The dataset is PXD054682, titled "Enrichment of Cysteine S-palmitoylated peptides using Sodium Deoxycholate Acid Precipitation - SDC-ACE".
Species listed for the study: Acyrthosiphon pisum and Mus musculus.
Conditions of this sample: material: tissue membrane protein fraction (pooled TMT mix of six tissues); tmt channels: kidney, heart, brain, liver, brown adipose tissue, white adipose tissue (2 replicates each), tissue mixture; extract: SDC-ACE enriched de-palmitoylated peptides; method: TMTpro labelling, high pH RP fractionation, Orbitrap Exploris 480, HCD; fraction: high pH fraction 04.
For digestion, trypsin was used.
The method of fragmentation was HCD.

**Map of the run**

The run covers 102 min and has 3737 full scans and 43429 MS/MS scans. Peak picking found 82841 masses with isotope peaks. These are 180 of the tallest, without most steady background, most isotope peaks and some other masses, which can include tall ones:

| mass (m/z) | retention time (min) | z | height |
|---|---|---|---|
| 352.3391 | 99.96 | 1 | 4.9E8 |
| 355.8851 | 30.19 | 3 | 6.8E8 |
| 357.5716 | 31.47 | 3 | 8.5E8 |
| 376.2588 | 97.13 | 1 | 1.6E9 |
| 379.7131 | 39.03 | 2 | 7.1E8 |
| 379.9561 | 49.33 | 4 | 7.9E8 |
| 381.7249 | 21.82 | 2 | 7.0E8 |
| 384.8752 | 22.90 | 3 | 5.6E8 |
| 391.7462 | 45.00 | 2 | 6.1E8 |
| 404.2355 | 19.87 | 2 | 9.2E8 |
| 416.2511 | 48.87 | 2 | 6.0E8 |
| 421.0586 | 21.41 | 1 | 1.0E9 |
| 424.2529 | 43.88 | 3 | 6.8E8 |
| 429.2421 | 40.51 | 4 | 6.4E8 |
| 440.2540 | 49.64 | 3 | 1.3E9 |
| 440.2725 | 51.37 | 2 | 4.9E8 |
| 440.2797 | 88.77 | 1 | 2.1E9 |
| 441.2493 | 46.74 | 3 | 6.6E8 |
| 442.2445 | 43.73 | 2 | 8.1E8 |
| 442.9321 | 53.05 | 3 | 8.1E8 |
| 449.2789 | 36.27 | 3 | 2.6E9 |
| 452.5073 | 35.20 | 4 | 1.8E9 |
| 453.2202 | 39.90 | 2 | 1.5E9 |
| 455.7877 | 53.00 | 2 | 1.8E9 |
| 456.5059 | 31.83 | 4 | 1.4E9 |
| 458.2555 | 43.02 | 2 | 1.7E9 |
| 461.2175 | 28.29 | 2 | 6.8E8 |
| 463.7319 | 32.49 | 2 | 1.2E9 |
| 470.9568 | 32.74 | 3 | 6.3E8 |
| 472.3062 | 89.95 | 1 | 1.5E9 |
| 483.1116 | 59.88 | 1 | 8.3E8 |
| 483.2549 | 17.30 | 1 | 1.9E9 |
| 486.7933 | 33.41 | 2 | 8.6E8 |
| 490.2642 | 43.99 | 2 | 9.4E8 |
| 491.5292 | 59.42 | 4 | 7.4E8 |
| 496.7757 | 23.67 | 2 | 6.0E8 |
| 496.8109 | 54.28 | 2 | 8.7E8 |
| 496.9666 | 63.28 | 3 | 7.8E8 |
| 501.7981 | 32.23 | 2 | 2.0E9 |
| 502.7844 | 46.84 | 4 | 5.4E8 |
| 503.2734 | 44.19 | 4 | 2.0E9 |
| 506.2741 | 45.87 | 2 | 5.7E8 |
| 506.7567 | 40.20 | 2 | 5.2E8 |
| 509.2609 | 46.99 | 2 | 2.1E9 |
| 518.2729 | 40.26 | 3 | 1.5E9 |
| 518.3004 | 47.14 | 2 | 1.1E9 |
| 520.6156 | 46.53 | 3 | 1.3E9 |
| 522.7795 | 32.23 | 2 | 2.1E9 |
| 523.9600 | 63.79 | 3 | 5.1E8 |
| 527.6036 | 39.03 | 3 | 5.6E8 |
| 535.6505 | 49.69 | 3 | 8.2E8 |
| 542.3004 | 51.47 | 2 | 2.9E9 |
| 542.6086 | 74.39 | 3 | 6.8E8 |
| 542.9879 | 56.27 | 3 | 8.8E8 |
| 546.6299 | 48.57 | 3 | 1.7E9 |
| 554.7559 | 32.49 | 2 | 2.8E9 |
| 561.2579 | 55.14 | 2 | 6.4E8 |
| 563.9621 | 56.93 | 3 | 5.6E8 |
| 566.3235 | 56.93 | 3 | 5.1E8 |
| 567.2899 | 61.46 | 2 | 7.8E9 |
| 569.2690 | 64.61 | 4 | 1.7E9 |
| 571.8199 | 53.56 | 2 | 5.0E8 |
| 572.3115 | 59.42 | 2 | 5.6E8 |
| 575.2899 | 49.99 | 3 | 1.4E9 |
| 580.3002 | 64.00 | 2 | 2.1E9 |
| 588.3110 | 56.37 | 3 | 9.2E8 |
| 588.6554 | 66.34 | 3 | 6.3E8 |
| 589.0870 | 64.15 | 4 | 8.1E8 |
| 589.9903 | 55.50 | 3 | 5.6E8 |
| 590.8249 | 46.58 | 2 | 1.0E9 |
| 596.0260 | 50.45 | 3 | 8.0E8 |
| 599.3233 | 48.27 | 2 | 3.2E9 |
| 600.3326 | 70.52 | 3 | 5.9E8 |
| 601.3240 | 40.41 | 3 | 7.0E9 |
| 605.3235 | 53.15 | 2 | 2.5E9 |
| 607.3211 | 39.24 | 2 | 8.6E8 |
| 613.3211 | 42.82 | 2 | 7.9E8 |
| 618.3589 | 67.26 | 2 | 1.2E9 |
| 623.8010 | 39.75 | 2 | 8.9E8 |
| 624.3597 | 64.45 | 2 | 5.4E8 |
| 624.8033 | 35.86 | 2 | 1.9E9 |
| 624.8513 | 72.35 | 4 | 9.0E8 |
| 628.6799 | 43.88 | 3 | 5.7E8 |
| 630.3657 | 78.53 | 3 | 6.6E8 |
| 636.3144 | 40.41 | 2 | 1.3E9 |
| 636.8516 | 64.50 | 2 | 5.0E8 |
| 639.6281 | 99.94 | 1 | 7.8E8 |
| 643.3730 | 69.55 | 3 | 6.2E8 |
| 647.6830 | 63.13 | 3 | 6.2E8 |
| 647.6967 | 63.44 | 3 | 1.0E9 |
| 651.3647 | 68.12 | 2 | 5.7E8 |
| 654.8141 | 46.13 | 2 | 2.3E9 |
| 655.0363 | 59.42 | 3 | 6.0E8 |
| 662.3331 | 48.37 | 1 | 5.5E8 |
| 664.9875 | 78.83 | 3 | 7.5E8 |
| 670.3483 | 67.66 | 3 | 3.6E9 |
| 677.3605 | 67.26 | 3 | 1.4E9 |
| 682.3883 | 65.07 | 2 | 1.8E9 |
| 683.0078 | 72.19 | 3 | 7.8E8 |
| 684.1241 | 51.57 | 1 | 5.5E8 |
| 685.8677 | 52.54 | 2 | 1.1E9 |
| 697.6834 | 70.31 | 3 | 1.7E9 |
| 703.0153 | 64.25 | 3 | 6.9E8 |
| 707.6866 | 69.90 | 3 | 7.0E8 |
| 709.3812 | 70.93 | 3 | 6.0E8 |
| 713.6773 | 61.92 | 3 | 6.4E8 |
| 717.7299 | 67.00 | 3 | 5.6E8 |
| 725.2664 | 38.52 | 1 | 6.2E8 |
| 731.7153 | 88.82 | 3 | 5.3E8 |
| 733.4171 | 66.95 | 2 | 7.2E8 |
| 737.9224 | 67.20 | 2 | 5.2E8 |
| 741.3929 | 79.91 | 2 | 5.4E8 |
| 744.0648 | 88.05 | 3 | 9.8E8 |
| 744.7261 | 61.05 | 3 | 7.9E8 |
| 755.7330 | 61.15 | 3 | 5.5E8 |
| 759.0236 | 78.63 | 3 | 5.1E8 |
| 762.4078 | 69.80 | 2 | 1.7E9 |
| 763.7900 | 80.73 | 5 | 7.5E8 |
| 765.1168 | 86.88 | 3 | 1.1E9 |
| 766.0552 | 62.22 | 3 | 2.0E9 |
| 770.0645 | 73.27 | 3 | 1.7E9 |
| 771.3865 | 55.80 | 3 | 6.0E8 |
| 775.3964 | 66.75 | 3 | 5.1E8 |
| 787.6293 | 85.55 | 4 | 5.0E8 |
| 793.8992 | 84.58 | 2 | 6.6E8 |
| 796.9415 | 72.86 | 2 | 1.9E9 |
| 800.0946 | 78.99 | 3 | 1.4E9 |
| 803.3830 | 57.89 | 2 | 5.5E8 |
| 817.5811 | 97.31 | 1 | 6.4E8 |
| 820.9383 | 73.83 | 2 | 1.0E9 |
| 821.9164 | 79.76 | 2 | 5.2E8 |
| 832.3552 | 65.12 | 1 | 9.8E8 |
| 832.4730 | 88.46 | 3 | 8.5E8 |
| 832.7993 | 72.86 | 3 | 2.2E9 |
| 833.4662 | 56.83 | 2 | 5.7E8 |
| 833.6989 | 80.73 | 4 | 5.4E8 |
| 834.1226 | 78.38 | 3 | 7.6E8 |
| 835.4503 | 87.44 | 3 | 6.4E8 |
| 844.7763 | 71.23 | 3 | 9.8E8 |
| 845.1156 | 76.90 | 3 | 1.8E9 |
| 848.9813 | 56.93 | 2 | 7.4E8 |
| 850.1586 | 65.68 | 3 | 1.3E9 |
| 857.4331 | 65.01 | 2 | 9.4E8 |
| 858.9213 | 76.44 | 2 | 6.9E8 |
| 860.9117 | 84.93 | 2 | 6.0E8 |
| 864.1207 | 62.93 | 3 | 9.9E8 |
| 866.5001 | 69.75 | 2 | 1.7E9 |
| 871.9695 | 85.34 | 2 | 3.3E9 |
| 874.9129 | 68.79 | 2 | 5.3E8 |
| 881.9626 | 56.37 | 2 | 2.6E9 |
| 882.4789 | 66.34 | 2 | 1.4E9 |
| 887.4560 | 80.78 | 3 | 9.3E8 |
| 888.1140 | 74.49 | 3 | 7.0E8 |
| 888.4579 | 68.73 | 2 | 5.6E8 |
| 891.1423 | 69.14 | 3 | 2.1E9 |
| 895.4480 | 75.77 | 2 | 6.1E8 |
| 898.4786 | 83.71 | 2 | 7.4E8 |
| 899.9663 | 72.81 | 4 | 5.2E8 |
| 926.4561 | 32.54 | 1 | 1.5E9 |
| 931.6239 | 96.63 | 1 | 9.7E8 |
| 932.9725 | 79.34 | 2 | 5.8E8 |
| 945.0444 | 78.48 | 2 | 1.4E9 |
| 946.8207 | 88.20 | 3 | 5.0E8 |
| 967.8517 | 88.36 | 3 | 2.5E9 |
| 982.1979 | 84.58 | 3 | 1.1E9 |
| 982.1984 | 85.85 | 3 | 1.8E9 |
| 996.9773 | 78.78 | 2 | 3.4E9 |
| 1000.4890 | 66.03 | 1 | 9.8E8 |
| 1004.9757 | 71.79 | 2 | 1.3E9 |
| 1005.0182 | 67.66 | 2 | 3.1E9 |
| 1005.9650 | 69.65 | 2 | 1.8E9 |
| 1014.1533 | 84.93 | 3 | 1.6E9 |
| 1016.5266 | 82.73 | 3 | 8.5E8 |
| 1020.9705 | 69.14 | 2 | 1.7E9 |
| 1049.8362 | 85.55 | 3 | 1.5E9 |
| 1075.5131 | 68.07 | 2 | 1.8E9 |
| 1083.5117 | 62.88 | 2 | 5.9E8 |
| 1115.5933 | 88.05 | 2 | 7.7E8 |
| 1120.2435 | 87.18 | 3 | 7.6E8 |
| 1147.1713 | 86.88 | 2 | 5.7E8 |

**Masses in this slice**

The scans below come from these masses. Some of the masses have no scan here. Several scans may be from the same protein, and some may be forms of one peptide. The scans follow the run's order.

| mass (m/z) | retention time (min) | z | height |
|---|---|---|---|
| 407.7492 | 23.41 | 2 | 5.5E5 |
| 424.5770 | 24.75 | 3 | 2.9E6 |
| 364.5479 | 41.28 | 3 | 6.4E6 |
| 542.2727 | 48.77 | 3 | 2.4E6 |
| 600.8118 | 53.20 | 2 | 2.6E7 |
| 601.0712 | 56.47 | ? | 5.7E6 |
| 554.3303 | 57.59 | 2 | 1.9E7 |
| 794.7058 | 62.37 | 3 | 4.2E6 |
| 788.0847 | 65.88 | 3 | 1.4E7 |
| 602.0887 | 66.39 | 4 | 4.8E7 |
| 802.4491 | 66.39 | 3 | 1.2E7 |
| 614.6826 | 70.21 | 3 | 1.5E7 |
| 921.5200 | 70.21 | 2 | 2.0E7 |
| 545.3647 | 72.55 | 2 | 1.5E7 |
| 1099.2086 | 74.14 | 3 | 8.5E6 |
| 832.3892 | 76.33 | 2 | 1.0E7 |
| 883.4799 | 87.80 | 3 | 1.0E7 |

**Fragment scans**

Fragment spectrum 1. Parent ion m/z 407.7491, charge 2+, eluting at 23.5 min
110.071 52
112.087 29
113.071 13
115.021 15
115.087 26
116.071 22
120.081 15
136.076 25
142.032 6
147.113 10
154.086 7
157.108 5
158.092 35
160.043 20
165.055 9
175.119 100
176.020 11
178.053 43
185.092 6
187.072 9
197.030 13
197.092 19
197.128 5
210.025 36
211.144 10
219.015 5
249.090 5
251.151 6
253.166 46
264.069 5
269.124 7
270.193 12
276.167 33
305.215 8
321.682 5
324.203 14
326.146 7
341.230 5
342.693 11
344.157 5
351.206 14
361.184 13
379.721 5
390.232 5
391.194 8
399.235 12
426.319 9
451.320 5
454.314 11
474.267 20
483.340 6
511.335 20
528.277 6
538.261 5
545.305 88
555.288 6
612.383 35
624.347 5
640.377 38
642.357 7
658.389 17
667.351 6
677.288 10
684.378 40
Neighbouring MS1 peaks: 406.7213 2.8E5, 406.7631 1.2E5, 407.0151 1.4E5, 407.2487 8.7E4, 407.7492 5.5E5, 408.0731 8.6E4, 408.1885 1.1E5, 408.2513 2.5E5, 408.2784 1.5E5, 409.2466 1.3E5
Peak identities: 175.12 -> y1 | 361.18 -> y3 | 474.27 -> y4 | 545.31 -> y5 | 351.21 -> y6 2+ | 270.19 -> b2 | 341.23 -> b3 | 454.31 -> b4 | 511.34 -> b5 | 640.38 -> b6 | 157.11 -> y1-H2O | 158.09 -> y1-NH3 | 344.16 -> y3-NH3 | 528.28 -> y5-NH3 | 684.38 -> y6-NH3 | 342.69 -> y6-NH3 2+ | 253.17 -> b2-NH3 | 324.20 -> b3-NH3 | 426.32 -> a4 | 483.34 -> a5 | 612.38 -> a6 | 399.24 -> prec-NH3 2+ | 187.07 -> internal GE | 112.09 -> imm. R-NH3
Putative peptide: LRALGER
Confidence: 99%

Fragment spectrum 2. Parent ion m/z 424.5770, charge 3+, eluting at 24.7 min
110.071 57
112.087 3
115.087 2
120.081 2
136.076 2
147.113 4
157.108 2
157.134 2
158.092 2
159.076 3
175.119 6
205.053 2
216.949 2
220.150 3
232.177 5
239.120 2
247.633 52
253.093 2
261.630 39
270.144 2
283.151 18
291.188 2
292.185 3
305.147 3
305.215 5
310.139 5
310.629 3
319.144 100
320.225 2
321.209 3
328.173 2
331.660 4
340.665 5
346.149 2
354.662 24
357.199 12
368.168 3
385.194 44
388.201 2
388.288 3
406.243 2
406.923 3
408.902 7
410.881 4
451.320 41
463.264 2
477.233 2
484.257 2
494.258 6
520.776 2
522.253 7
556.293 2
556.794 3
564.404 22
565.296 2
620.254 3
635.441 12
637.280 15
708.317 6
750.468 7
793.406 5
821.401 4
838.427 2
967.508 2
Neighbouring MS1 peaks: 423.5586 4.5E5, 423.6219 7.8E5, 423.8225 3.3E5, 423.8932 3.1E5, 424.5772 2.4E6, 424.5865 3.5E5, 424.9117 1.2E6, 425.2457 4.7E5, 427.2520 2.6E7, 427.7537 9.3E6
Peak identities: 451.32 -> y1 | 564.40 -> y2 | 635.44 -> y3 | 750.47 -> y4 | 328.17 -> b4 | 385.19 -> b5 | 522.25 -> b6 | 261.63 -> b6 2+ | 637.28 -> b7 | 319.14 -> b7 2+ | 708.32 -> b8 | 354.66 -> b8 2+ | 821.40 -> b9 | 368.17 -> b5-NH3 | 620.25 -> b7-NH3 | 310.14 -> b7-H2O 2+ | 310.63 -> b7-NH3 2+ | 346.15 -> b8-NH3 2+ | 357.20 -> a5 | 494.26 -> a6 | 793.41 -> a9 | 253.09 -> internal HD | 110.07 -> imm. H | 112.09 -> imm. R-NH3 | 305.22 -> cleaved tag
Putative peptide: RGGGGHDALK[TMTpro]
Confidence: 99%

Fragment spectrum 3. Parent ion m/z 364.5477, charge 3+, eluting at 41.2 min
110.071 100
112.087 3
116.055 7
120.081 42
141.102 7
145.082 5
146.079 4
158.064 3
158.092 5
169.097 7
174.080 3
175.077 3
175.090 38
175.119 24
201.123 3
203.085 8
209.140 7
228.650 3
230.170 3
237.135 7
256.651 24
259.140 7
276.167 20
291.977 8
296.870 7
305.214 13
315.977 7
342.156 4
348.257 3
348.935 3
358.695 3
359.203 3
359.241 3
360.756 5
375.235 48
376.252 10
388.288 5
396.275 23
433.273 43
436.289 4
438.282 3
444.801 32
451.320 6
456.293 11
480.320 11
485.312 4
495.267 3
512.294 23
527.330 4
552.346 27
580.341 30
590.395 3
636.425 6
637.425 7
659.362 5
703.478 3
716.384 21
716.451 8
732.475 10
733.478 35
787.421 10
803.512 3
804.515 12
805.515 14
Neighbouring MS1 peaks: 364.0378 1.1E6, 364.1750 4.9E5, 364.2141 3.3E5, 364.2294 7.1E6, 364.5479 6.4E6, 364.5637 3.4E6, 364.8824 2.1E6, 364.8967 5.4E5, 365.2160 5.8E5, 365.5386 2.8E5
Peak identities: 175.12 -> y1 | 276.17 -> y2 | 375.24 -> y3 | 512.29 -> y4 | 256.65 -> y4 2+ | 659.36 -> y5 | 716.38 -> y6 | 358.70 -> y6 2+ | 376.25 -> b1 | 433.27 -> b2 | 580.34 -> b3 | 359.20 -> b4 2+ | 158.09 -> y1-NH3 | 259.14 -> y2-NH3 | 495.27 -> y4-NH3 | 348.26 -> a1 | 552.35 -> a3 | 201.12 -> internal VT | 209.14 -> internal HV-CO | 237.14 -> internal HV | 342.16 -> internal GFH | 110.07 -> imm. H | 112.09 -> imm. R-NH3 | 120.08 -> imm. F | 305.21 -> cleaved tag
Putative peptide: [TMTpro]-AGFHVTR
Confidence: 99%

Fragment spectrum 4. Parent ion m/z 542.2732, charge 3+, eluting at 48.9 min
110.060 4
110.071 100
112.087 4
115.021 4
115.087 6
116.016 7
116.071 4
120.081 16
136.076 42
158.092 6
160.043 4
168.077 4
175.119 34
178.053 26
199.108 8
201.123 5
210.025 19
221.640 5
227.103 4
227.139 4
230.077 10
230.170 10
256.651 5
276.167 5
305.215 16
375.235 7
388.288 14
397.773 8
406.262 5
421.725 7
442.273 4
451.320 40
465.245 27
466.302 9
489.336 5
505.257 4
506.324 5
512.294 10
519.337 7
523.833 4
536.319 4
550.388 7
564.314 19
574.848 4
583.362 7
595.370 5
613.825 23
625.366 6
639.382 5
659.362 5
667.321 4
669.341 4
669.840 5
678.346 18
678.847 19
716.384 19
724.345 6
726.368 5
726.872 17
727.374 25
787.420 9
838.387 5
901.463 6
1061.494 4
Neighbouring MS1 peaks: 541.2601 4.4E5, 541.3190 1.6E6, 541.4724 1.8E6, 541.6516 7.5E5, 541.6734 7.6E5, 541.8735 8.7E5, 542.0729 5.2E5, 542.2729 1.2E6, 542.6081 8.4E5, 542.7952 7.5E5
Compared with scan 3, the neutral mass is about 533.18 Da heavier. Recurring here: that scan's y1, y2, y3, y4, y4 2+, y5 and y6.
Peak identities: 175.12 -> y1 | 276.17 -> y2 | 375.24 -> y3 | 512.29 -> y4 | 256.65 -> y4 2+ | 659.36 -> y5 | 716.38 -> y6 | 787.42 -> y7 | 901.46 -> y8 | 1061.49 -> y9 | 465.25 -> b1 | 564.31 -> b2 | 724.35 -> b3 | 838.39 -> b4 | 158.09 -> y1-NH3 | 536.32 -> a2 | 110.07 -> imm. H | 112.09 -> imm. R-NH3 | 120.08 -> imm. F | 305.22 -> cleaved tag
Putative peptide: [TMTpro]-C[Carbamidomethyl]VC[Carbamidomethyl]NAGFHVTR
Confidence: 99%

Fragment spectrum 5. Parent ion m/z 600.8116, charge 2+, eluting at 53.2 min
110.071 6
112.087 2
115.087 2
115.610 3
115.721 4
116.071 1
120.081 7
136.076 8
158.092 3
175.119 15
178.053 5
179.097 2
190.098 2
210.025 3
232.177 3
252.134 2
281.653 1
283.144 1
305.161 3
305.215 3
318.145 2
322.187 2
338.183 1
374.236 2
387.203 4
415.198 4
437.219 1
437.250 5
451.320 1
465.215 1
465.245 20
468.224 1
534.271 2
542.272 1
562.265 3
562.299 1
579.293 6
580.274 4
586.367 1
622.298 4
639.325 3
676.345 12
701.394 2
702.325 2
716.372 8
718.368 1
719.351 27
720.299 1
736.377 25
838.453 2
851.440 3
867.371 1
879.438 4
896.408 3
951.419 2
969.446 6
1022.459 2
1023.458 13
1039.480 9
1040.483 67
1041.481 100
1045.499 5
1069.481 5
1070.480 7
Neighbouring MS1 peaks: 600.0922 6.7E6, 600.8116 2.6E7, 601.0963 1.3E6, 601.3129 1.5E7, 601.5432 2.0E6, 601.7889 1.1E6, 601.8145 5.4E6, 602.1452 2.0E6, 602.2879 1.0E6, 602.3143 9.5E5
Peak identities: 175.12 -> y1 | 322.19 -> y2 | 542.27 -> y4 | 639.33 -> y5 | 736.38 -> y6 | 465.25 -> b1 | 562.30 -> b2 | 716.37 -> b4 | 879.44 -> b5 | 158.09 -> y1-NH3 | 305.16 -> y2-NH3 | 468.22 -> y3-NH3 | 622.30 -> y5-NH3 | 719.35 -> y6-NH3 | 437.25 -> a1 | 851.44 -> a5 | 252.13 -> internal PPG | 318.15 -> internal PGY | 415.20 -> internal PPGY | 465.22 -> internal PGYF | 562.27 -> internal PPGYF | 112.09 -> imm. R-NH3 | 120.08 -> imm. F | 136.08 -> imm. Y | 305.22 -> cleaved tag
Putative peptide: [TMTpro]-C[Carbamidomethyl]PPGYFR
Confidence: 99%

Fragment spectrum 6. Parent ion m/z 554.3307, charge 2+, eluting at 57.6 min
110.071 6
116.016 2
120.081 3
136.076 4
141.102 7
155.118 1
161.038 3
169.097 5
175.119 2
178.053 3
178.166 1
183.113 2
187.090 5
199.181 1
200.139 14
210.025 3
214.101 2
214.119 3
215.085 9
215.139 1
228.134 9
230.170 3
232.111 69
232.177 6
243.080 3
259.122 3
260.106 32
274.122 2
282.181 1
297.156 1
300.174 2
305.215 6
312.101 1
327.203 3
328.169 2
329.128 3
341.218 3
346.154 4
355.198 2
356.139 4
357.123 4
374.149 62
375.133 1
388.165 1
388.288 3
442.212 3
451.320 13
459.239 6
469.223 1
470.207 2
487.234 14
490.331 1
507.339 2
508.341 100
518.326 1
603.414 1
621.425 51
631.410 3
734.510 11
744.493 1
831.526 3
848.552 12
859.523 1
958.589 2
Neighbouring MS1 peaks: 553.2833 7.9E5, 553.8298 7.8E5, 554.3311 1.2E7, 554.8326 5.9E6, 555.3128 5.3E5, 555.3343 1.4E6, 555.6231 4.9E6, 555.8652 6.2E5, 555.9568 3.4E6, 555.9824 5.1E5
Peak identities: 451.32 -> y1 | 508.34 -> y2 | 621.43 -> y3 | 734.51 -> y4 | 848.55 -> y5 | 260.11 -> b2 | 374.15 -> b3 | 487.23 -> b4 | 490.33 -> y2-H2O | 603.41 -> y3-H2O | 831.53 -> y5-NH3 | 356.14 -> b3-H2O | 357.12 -> b3-NH3 | 469.22 -> b4-H2O | 470.21 -> b4-NH3 | 232.11 -> a2 | 346.15 -> a3 | 459.24 -> a4 | 200.14 -> internal NL-CO | 214.12 -> internal VN | 228.13 -> internal NL | 327.20 -> internal VNL | 341.22 -> internal NLI | 305.22 -> cleaved tag
Putative peptide: C[Carbamidomethyl]VNLIGK[TMTpro]
Confidence: 99%

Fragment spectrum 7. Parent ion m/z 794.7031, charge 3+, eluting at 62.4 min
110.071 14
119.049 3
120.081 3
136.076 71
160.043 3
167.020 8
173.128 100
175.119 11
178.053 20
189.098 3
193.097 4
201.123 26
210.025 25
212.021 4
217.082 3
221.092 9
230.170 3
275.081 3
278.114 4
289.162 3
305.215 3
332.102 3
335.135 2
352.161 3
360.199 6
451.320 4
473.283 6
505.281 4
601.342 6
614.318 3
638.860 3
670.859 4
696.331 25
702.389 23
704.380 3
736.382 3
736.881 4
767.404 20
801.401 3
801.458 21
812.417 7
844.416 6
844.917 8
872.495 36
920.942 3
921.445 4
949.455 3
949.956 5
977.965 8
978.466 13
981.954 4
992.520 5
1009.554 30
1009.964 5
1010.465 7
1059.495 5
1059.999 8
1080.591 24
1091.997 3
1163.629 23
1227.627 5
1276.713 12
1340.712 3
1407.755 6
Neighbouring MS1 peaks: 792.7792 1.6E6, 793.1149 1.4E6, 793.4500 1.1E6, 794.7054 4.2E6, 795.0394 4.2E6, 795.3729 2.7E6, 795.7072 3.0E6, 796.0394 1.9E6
Peak identities: no assignments
Putative peptide: unknown

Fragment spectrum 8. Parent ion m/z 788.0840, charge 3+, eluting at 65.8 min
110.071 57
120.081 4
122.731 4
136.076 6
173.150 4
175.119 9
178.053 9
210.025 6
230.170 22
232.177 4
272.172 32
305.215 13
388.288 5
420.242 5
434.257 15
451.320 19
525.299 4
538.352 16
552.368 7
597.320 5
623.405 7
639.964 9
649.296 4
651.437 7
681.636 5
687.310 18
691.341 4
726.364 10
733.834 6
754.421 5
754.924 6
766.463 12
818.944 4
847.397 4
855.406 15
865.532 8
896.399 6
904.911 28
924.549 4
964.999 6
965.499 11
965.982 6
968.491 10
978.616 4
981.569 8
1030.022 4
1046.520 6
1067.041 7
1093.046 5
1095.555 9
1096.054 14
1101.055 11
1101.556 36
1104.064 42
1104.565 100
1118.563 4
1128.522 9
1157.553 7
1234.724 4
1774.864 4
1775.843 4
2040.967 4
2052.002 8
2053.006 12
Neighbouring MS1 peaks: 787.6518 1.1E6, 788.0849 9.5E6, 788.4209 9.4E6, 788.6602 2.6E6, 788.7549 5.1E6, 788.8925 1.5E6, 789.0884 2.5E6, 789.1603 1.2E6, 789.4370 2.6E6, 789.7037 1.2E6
Peak identities: 451.32 -> y1 | 552.37 -> y2 | 623.41 -> y3 | 924.55 -> y6 | 981.57 -> y7 | 1234.72 -> y9 | 754.42 -> y11 2+ | 818.94 -> y12 2+ | 965.00 -> y14 2+ | 434.26 -> b1 | 597.32 -> b2 | 726.36 -> b3 | 855.41 -> b4 | 968.49 -> b5 | 1128.52 -> b6 | 691.34 -> b8 2+ | 120.08 -> imm. F | 136.08 -> imm. Y | 305.22 -> cleaved tag | 754.92 -> y11 2+ 13C | 965.50 -> y14 2+ 13C
Putative peptide: [TMTpro]-EYEELC[Carbamidomethyl]PRGPGFATK[TMTpro]
Confidence: 99%

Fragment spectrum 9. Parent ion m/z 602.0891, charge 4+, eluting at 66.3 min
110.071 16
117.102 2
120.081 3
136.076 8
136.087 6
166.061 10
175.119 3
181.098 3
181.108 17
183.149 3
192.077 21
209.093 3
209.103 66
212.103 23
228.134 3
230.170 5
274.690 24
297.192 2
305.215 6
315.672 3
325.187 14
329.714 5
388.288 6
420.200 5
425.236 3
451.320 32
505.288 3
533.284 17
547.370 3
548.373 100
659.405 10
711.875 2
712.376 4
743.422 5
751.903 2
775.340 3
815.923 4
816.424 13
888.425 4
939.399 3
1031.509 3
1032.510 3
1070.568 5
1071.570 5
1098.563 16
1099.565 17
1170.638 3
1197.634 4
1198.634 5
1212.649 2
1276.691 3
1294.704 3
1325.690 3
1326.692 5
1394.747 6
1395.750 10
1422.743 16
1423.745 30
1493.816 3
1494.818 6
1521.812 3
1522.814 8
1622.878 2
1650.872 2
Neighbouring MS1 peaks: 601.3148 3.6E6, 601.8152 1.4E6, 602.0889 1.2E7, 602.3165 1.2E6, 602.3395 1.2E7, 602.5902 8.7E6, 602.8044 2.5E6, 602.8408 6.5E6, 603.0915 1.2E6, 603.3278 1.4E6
Peak identities: 451.32 -> y1 | 548.37 -> y2 | 274.69 -> y2 2+ | 209.10 -> b2 | 420.20 -> b4 | 533.28 -> b5 | 315.67 -> b6 2+ | 743.42 -> b7 | 815.92 -> b14 2+ | 659.41 -> y3-NH3 | 181.11 -> a2 | 505.29 -> a5 | 212.10 -> internal PN | 228.13 -> internal NL | 325.19 -> internal PNL | 110.07 -> imm. H | 305.22 -> cleaved tag
Putative peptide: AHPNLPILIREC[Carbamidomethyl]SEVQPK[TMTpro]
Confidence: 90%

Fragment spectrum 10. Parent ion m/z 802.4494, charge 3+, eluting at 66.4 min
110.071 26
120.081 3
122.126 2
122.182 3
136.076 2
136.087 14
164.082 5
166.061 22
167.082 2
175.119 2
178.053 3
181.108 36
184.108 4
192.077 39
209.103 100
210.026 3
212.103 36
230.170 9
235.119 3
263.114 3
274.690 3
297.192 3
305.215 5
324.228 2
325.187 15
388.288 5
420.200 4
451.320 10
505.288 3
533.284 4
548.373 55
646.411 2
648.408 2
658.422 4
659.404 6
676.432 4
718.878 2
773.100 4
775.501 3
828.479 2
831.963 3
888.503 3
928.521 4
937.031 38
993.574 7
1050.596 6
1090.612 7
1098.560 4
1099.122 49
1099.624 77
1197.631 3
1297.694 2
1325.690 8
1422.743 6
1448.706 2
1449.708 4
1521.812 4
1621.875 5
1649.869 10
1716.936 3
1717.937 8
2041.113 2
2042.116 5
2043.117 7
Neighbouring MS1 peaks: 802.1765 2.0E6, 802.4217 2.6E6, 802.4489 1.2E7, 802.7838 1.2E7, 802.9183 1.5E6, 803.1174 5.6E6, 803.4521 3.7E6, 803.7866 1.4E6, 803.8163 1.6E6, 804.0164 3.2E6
The same neutral mass as scan 9, in a different charge state and at about the same time. Recurring here: scan 9's b2, b4, b5, y1, y2 and y2 2+.
Peak identities: 451.32 -> y1 | 548.37 -> y2 | 274.69 -> y2 2+ | 676.43 -> y3 | 775.50 -> y4 | 718.88 -> y9 2+ | 831.96 -> y11 2+ | 888.50 -> y12 2+ | 937.03 -> y13 2+ | 993.57 -> y14 2+ | 1050.60 -> y15 2+ | 1099.12 -> y16 2+ | 209.10 -> b2 | 420.20 -> b4 | 533.28 -> b5 | 658.42 -> y3-H2O | 659.40 -> y3-NH3 | 928.52 -> y13-NH3 2+ | 1090.61 -> y16-NH3 2+ | 181.11 -> a2 | 505.29 -> a5 | 184.11 -> internal PN-CO | 212.10 -> internal PN | 235.12 -> internal HP | 324.23 -> internal LPI | 325.19 -> internal PNL | 648.41 -> internal PNLPIL | 110.07 -> imm. H | 305.22 -> cleaved tag | 1099.62 -> y16 2+ 13C
Putative peptide: AHPNLPILIREC[Carbamidomethyl]SEVQPK[TMTpro]
Confidence: 99%

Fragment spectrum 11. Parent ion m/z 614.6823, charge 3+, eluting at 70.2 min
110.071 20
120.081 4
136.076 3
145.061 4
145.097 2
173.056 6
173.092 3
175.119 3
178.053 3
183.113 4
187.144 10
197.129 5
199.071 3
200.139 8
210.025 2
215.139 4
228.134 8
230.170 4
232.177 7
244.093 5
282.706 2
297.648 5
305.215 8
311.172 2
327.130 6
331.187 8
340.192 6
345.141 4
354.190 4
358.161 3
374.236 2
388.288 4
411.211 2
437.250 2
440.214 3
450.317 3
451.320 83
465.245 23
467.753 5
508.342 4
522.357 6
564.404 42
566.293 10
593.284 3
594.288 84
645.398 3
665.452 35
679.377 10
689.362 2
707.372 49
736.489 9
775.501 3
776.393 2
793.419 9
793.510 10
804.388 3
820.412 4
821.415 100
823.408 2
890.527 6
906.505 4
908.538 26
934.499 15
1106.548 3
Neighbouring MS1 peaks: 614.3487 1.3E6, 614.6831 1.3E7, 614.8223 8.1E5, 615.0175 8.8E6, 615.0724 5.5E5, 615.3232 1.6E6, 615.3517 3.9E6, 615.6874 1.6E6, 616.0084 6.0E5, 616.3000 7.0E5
Peak identities: 451.32 -> y1 | 564.40 -> y2 | 282.71 -> y2 2+ | 665.45 -> y3 | 736.49 -> y4 | 793.51 -> y5 | 908.54 -> y6 | 465.25 -> b1 | 594.29 -> b2 | 707.37 -> b3 | 821.42 -> b4 | 934.50 -> b5 | 1106.55 -> b7 | 775.50 -> y5-H2O | 890.53 -> y6-H2O | 689.36 -> b3-H2O | 804.39 -> b4-NH3 | 437.25 -> a1 | 566.29 -> a2 | 679.38 -> a3 | 793.42 -> a4 | 906.51 -> a5 | 145.06 -> internal N[Deamidated]G-CO | 145.10 -> internal AT-CO | 173.06 -> internal N[Deamidated]G | 173.09 -> internal AT | 187.14 -> internal TL-CO | 197.13 -> internal TL-H2O | 200.14 -> internal IN-CO | 215.14 -> internal TL | 228.13 -> internal IN | 244.09 -> internal N[Deamidated]GA | 345.14 -> internal N[Deamidated]GAT | 305.22 -> cleaved tag
Putative peptide: [TMTpro]-C[Carbamidomethyl]EININ[Deamidated]GATLK[TMTpro]
Confidence: 99%

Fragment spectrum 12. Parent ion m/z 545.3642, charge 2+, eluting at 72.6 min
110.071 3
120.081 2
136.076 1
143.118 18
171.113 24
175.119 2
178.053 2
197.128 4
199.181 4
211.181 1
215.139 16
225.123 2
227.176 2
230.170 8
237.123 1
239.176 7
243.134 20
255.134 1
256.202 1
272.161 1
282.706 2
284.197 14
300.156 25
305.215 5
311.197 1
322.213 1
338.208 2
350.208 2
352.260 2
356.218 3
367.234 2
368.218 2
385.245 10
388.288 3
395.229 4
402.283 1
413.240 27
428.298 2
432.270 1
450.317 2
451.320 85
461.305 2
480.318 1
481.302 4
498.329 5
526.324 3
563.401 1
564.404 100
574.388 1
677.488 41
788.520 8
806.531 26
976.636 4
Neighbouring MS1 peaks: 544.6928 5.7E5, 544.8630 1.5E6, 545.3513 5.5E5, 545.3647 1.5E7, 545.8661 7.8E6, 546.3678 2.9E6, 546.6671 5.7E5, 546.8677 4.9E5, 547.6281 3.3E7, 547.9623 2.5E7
Peak identities: 451.32 -> y1 | 564.40 -> y2 | 677.49 -> y3 | 806.53 -> y4 | 976.64 -> y6 | 171.11 -> b2 | 284.20 -> b3 | 413.24 -> b4 | 526.32 -> b5 | 788.52 -> y4-H2O | 395.23 -> b4-H2O | 143.12 -> a2 | 256.20 -> a3 | 385.25 -> a4 | 498.33 -> a5 | 199.18 -> internal II-CO | 215.14 -> internal IE-CO | 225.12 -> internal IE-H2O | 227.18 -> internal II | 243.13 -> internal IE | 300.16 -> internal GIE | 338.21 -> internal IEI-H2O | 356.22 -> internal IEI | 305.22 -> cleaved tag
Putative peptide: IGIEIIK[TMTpro]
Confidence: 98%

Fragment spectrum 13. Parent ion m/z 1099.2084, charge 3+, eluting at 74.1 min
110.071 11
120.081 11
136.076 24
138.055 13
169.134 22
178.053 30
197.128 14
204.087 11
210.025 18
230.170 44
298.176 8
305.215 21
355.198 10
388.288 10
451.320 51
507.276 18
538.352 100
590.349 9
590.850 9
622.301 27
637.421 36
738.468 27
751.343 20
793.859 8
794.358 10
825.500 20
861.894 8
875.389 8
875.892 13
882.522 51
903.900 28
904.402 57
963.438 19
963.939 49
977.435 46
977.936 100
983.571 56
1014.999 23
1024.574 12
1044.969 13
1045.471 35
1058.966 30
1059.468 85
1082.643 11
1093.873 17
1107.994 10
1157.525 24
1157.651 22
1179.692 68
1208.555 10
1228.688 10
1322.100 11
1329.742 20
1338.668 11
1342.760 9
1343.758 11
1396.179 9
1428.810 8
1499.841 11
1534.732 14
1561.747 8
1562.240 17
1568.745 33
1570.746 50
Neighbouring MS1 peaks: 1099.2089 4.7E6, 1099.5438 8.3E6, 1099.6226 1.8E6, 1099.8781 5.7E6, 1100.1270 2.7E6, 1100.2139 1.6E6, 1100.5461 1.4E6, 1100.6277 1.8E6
Peak identities: 451.32 -> y1 | 538.35 -> y2 | 637.42 -> y3 | 738.47 -> y4 | 825.50 -> y5 | 882.52 -> y6 | 983.57 -> y7 | 1082.64 -> y8 | 1179.69 -> y9 | 590.35 -> y9 2+ | 1342.76 -> y10 | 507.28 -> b2 | 622.30 -> b3 | 751.34 -> b4 | 793.86 -> b10 2+ | 875.39 -> b11 2+ | 903.90 -> b12 2+ | 977.44 -> b13 2+ | 1058.97 -> b14 2+ | 169.13 -> internal PV-CO | 197.13 -> internal PV | 298.18 -> internal PVT | 355.20 -> internal PVTG | 120.08 -> imm. F | 136.08 -> imm. Y | 305.22 -> cleaved tag | 590.85 -> y9 2+ 13C | 794.36 -> b10 2+ 13C | 875.89 -> b11 2+ 13C | 904.40 -> b12 2+ 13C | 977.94 -> b13 2+ 13C | 1343.76 -> y10 13C
Putative peptide: [TMTpro]-SDDEIRYEC[Carbamidomethyl]NYGFYPVTGSTVSK[TMTpro]
Confidence: 99%

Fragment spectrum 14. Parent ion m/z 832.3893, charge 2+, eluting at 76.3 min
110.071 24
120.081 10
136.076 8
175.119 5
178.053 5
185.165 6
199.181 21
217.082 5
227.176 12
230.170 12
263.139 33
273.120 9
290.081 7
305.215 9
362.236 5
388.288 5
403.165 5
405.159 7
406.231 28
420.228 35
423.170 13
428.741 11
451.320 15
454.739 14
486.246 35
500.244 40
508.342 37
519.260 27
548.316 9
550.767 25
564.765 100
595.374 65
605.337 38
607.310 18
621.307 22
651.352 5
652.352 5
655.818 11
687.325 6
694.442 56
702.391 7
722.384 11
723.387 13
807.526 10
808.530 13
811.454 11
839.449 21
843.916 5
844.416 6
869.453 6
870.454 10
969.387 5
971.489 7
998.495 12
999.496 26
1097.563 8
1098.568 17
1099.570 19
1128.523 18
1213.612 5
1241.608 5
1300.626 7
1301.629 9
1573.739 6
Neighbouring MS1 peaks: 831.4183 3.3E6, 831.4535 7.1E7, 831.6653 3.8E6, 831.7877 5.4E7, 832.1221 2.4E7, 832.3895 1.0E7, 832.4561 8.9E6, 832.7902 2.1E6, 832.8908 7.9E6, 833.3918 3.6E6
Peak identities: 263.14 -> y2 | 423.17 -> y3 | 362.24 -> b1 | 548.32 -> b2 | 605.34 -> b3 | 702.39 -> b4 | 839.45 -> b5 | 420.23 -> b5 2+ | 500.24 -> b6 2+ | 1128.52 -> b7 | 564.77 -> b7 2+ | 1241.61 -> b8 | 621.31 -> b8 2+ | 405.16 -> y3-H2O | 811.45 -> a5 | 1213.61 -> a8 | 403.17 -> internal C[Carbamidomethyl]EI | 110.07 -> imm. H | 120.08 -> imm. F | 305.22 -> cleaved tag
Putative peptide: [TMTpro]-GWGPHC[Carbamidomethyl]EIC[Carbamidomethyl]PF
Confidence: 99%

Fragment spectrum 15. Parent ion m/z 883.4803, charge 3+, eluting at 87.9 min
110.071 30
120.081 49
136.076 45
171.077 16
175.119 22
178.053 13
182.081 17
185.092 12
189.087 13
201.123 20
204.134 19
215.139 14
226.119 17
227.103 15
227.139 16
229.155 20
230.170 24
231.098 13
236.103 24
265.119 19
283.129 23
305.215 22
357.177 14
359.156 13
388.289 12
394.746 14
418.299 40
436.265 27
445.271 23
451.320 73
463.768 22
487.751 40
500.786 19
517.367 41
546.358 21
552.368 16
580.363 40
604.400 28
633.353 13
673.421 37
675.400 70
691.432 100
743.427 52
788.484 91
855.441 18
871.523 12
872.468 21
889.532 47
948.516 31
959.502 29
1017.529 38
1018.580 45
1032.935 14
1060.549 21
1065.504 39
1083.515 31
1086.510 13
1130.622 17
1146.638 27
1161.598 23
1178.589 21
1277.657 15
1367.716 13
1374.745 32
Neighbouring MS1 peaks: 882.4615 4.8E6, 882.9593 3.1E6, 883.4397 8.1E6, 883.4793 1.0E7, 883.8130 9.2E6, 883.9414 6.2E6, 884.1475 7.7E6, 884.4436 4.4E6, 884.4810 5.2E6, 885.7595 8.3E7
Peak identities: 451.32 -> y1 | 580.36 -> y2 | 743.43 -> y3 | 872.47 -> y4 | 959.50 -> y5 | 1060.55 -> y6 | 1161.60 -> y7 | 418.30 -> b1 | 546.36 -> b2 | 675.40 -> b3 | 788.48 -> b4 | 889.53 -> b5 | 1018.58 -> b6 | 1146.64 -> b7 | 1374.75 -> b9 | 855.44 -> y4-NH3 | 871.52 -> b5-H2O | 357.18 -> internal QLD | 359.16 -> internal TEQ | 136.08 -> imm. Y | 305.22 -> cleaved tag
Putative peptide: [TMTpro]-IQEITEQLDITTSEYEK[TMTpro]
Confidence: 99%

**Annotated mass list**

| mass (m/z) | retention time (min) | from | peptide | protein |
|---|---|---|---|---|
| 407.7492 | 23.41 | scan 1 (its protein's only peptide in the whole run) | LRALGER | Tmem120a (or a close relative) (rests on one peptide) |
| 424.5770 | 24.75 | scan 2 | RGGGGHDALK[TMTpro] | Fbn1 |
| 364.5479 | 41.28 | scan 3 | [TMTpro]-AGFHVTR | Fbn1 |
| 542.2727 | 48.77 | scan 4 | [TMTpro]-C[Carbamidomethyl]VC[Carbamidomethyl]NAGFHVTR | Fbn1 |
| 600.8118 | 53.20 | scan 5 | [TMTpro]-C[Carbamidomethyl]PPGYFR | Fbn1 (or a close relative) |
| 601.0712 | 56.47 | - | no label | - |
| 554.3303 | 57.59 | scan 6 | C[Carbamidomethyl]VNLIGK[TMTpro] | Fbn1 |
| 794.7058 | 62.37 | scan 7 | no label | - |
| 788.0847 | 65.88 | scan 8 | [TMTpro]-EYEELC[Carbamidomethyl]PRGPGFATK[TMTpro] | Fbn1 |
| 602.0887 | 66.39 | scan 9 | AHPNLPILIREC[Carbamidomethyl]SEVQPK[TMTpro] | Ndufa2 |
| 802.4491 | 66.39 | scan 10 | AHPNLPILIREC[Carbamidomethyl]SEVQPK[TMTpro] | Ndufa2 |
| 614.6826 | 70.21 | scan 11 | [TMTpro]-C[Carbamidomethyl]EININ[Deamidated]GATLK[TMTpro] | Fbn1 |
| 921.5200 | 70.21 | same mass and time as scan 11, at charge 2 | [TMTpro]-C[Carbamidomethyl]EININ[Deamidated]GATLK[TMTpro] | Fbn1 |
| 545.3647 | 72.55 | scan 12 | IGIEIIK[TMTpro] | Hspd1 |
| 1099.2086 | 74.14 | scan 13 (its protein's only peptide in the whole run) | [TMTpro]-SDDEIRYEC[Carbamidomethyl]NYGFYPVTGSTVSK[TMTpro] | Cfh (rests on one peptide) |
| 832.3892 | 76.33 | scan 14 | [TMTpro]-GWGPHC[Carbamidomethyl]EIC[Carbamidomethyl]PF | Fbn1 |
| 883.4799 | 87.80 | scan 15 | [TMTpro]-IQEITEQLDITTSEYEK[TMTpro] | Hspd1 |

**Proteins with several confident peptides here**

- Scans 2, 3, 4, 5, 6, 8, 11 and 14: 8 peptides of Fibrillin-1 (Fbn1, Q61554). These scans cover residues 45-54, 557-567, 864-874, 1005-1019, 1173-1179, 2372-2382 and 2676-2682 of its 2873 residues. 1 of the peptides could also come from a close relative.
- Scans 12 and 15: 2 peptides of 60 kDa heat shock protein, mitochondrial (Hspd1, P63038). These scans cover residues 371-387 and 463-469 of its 573 residues.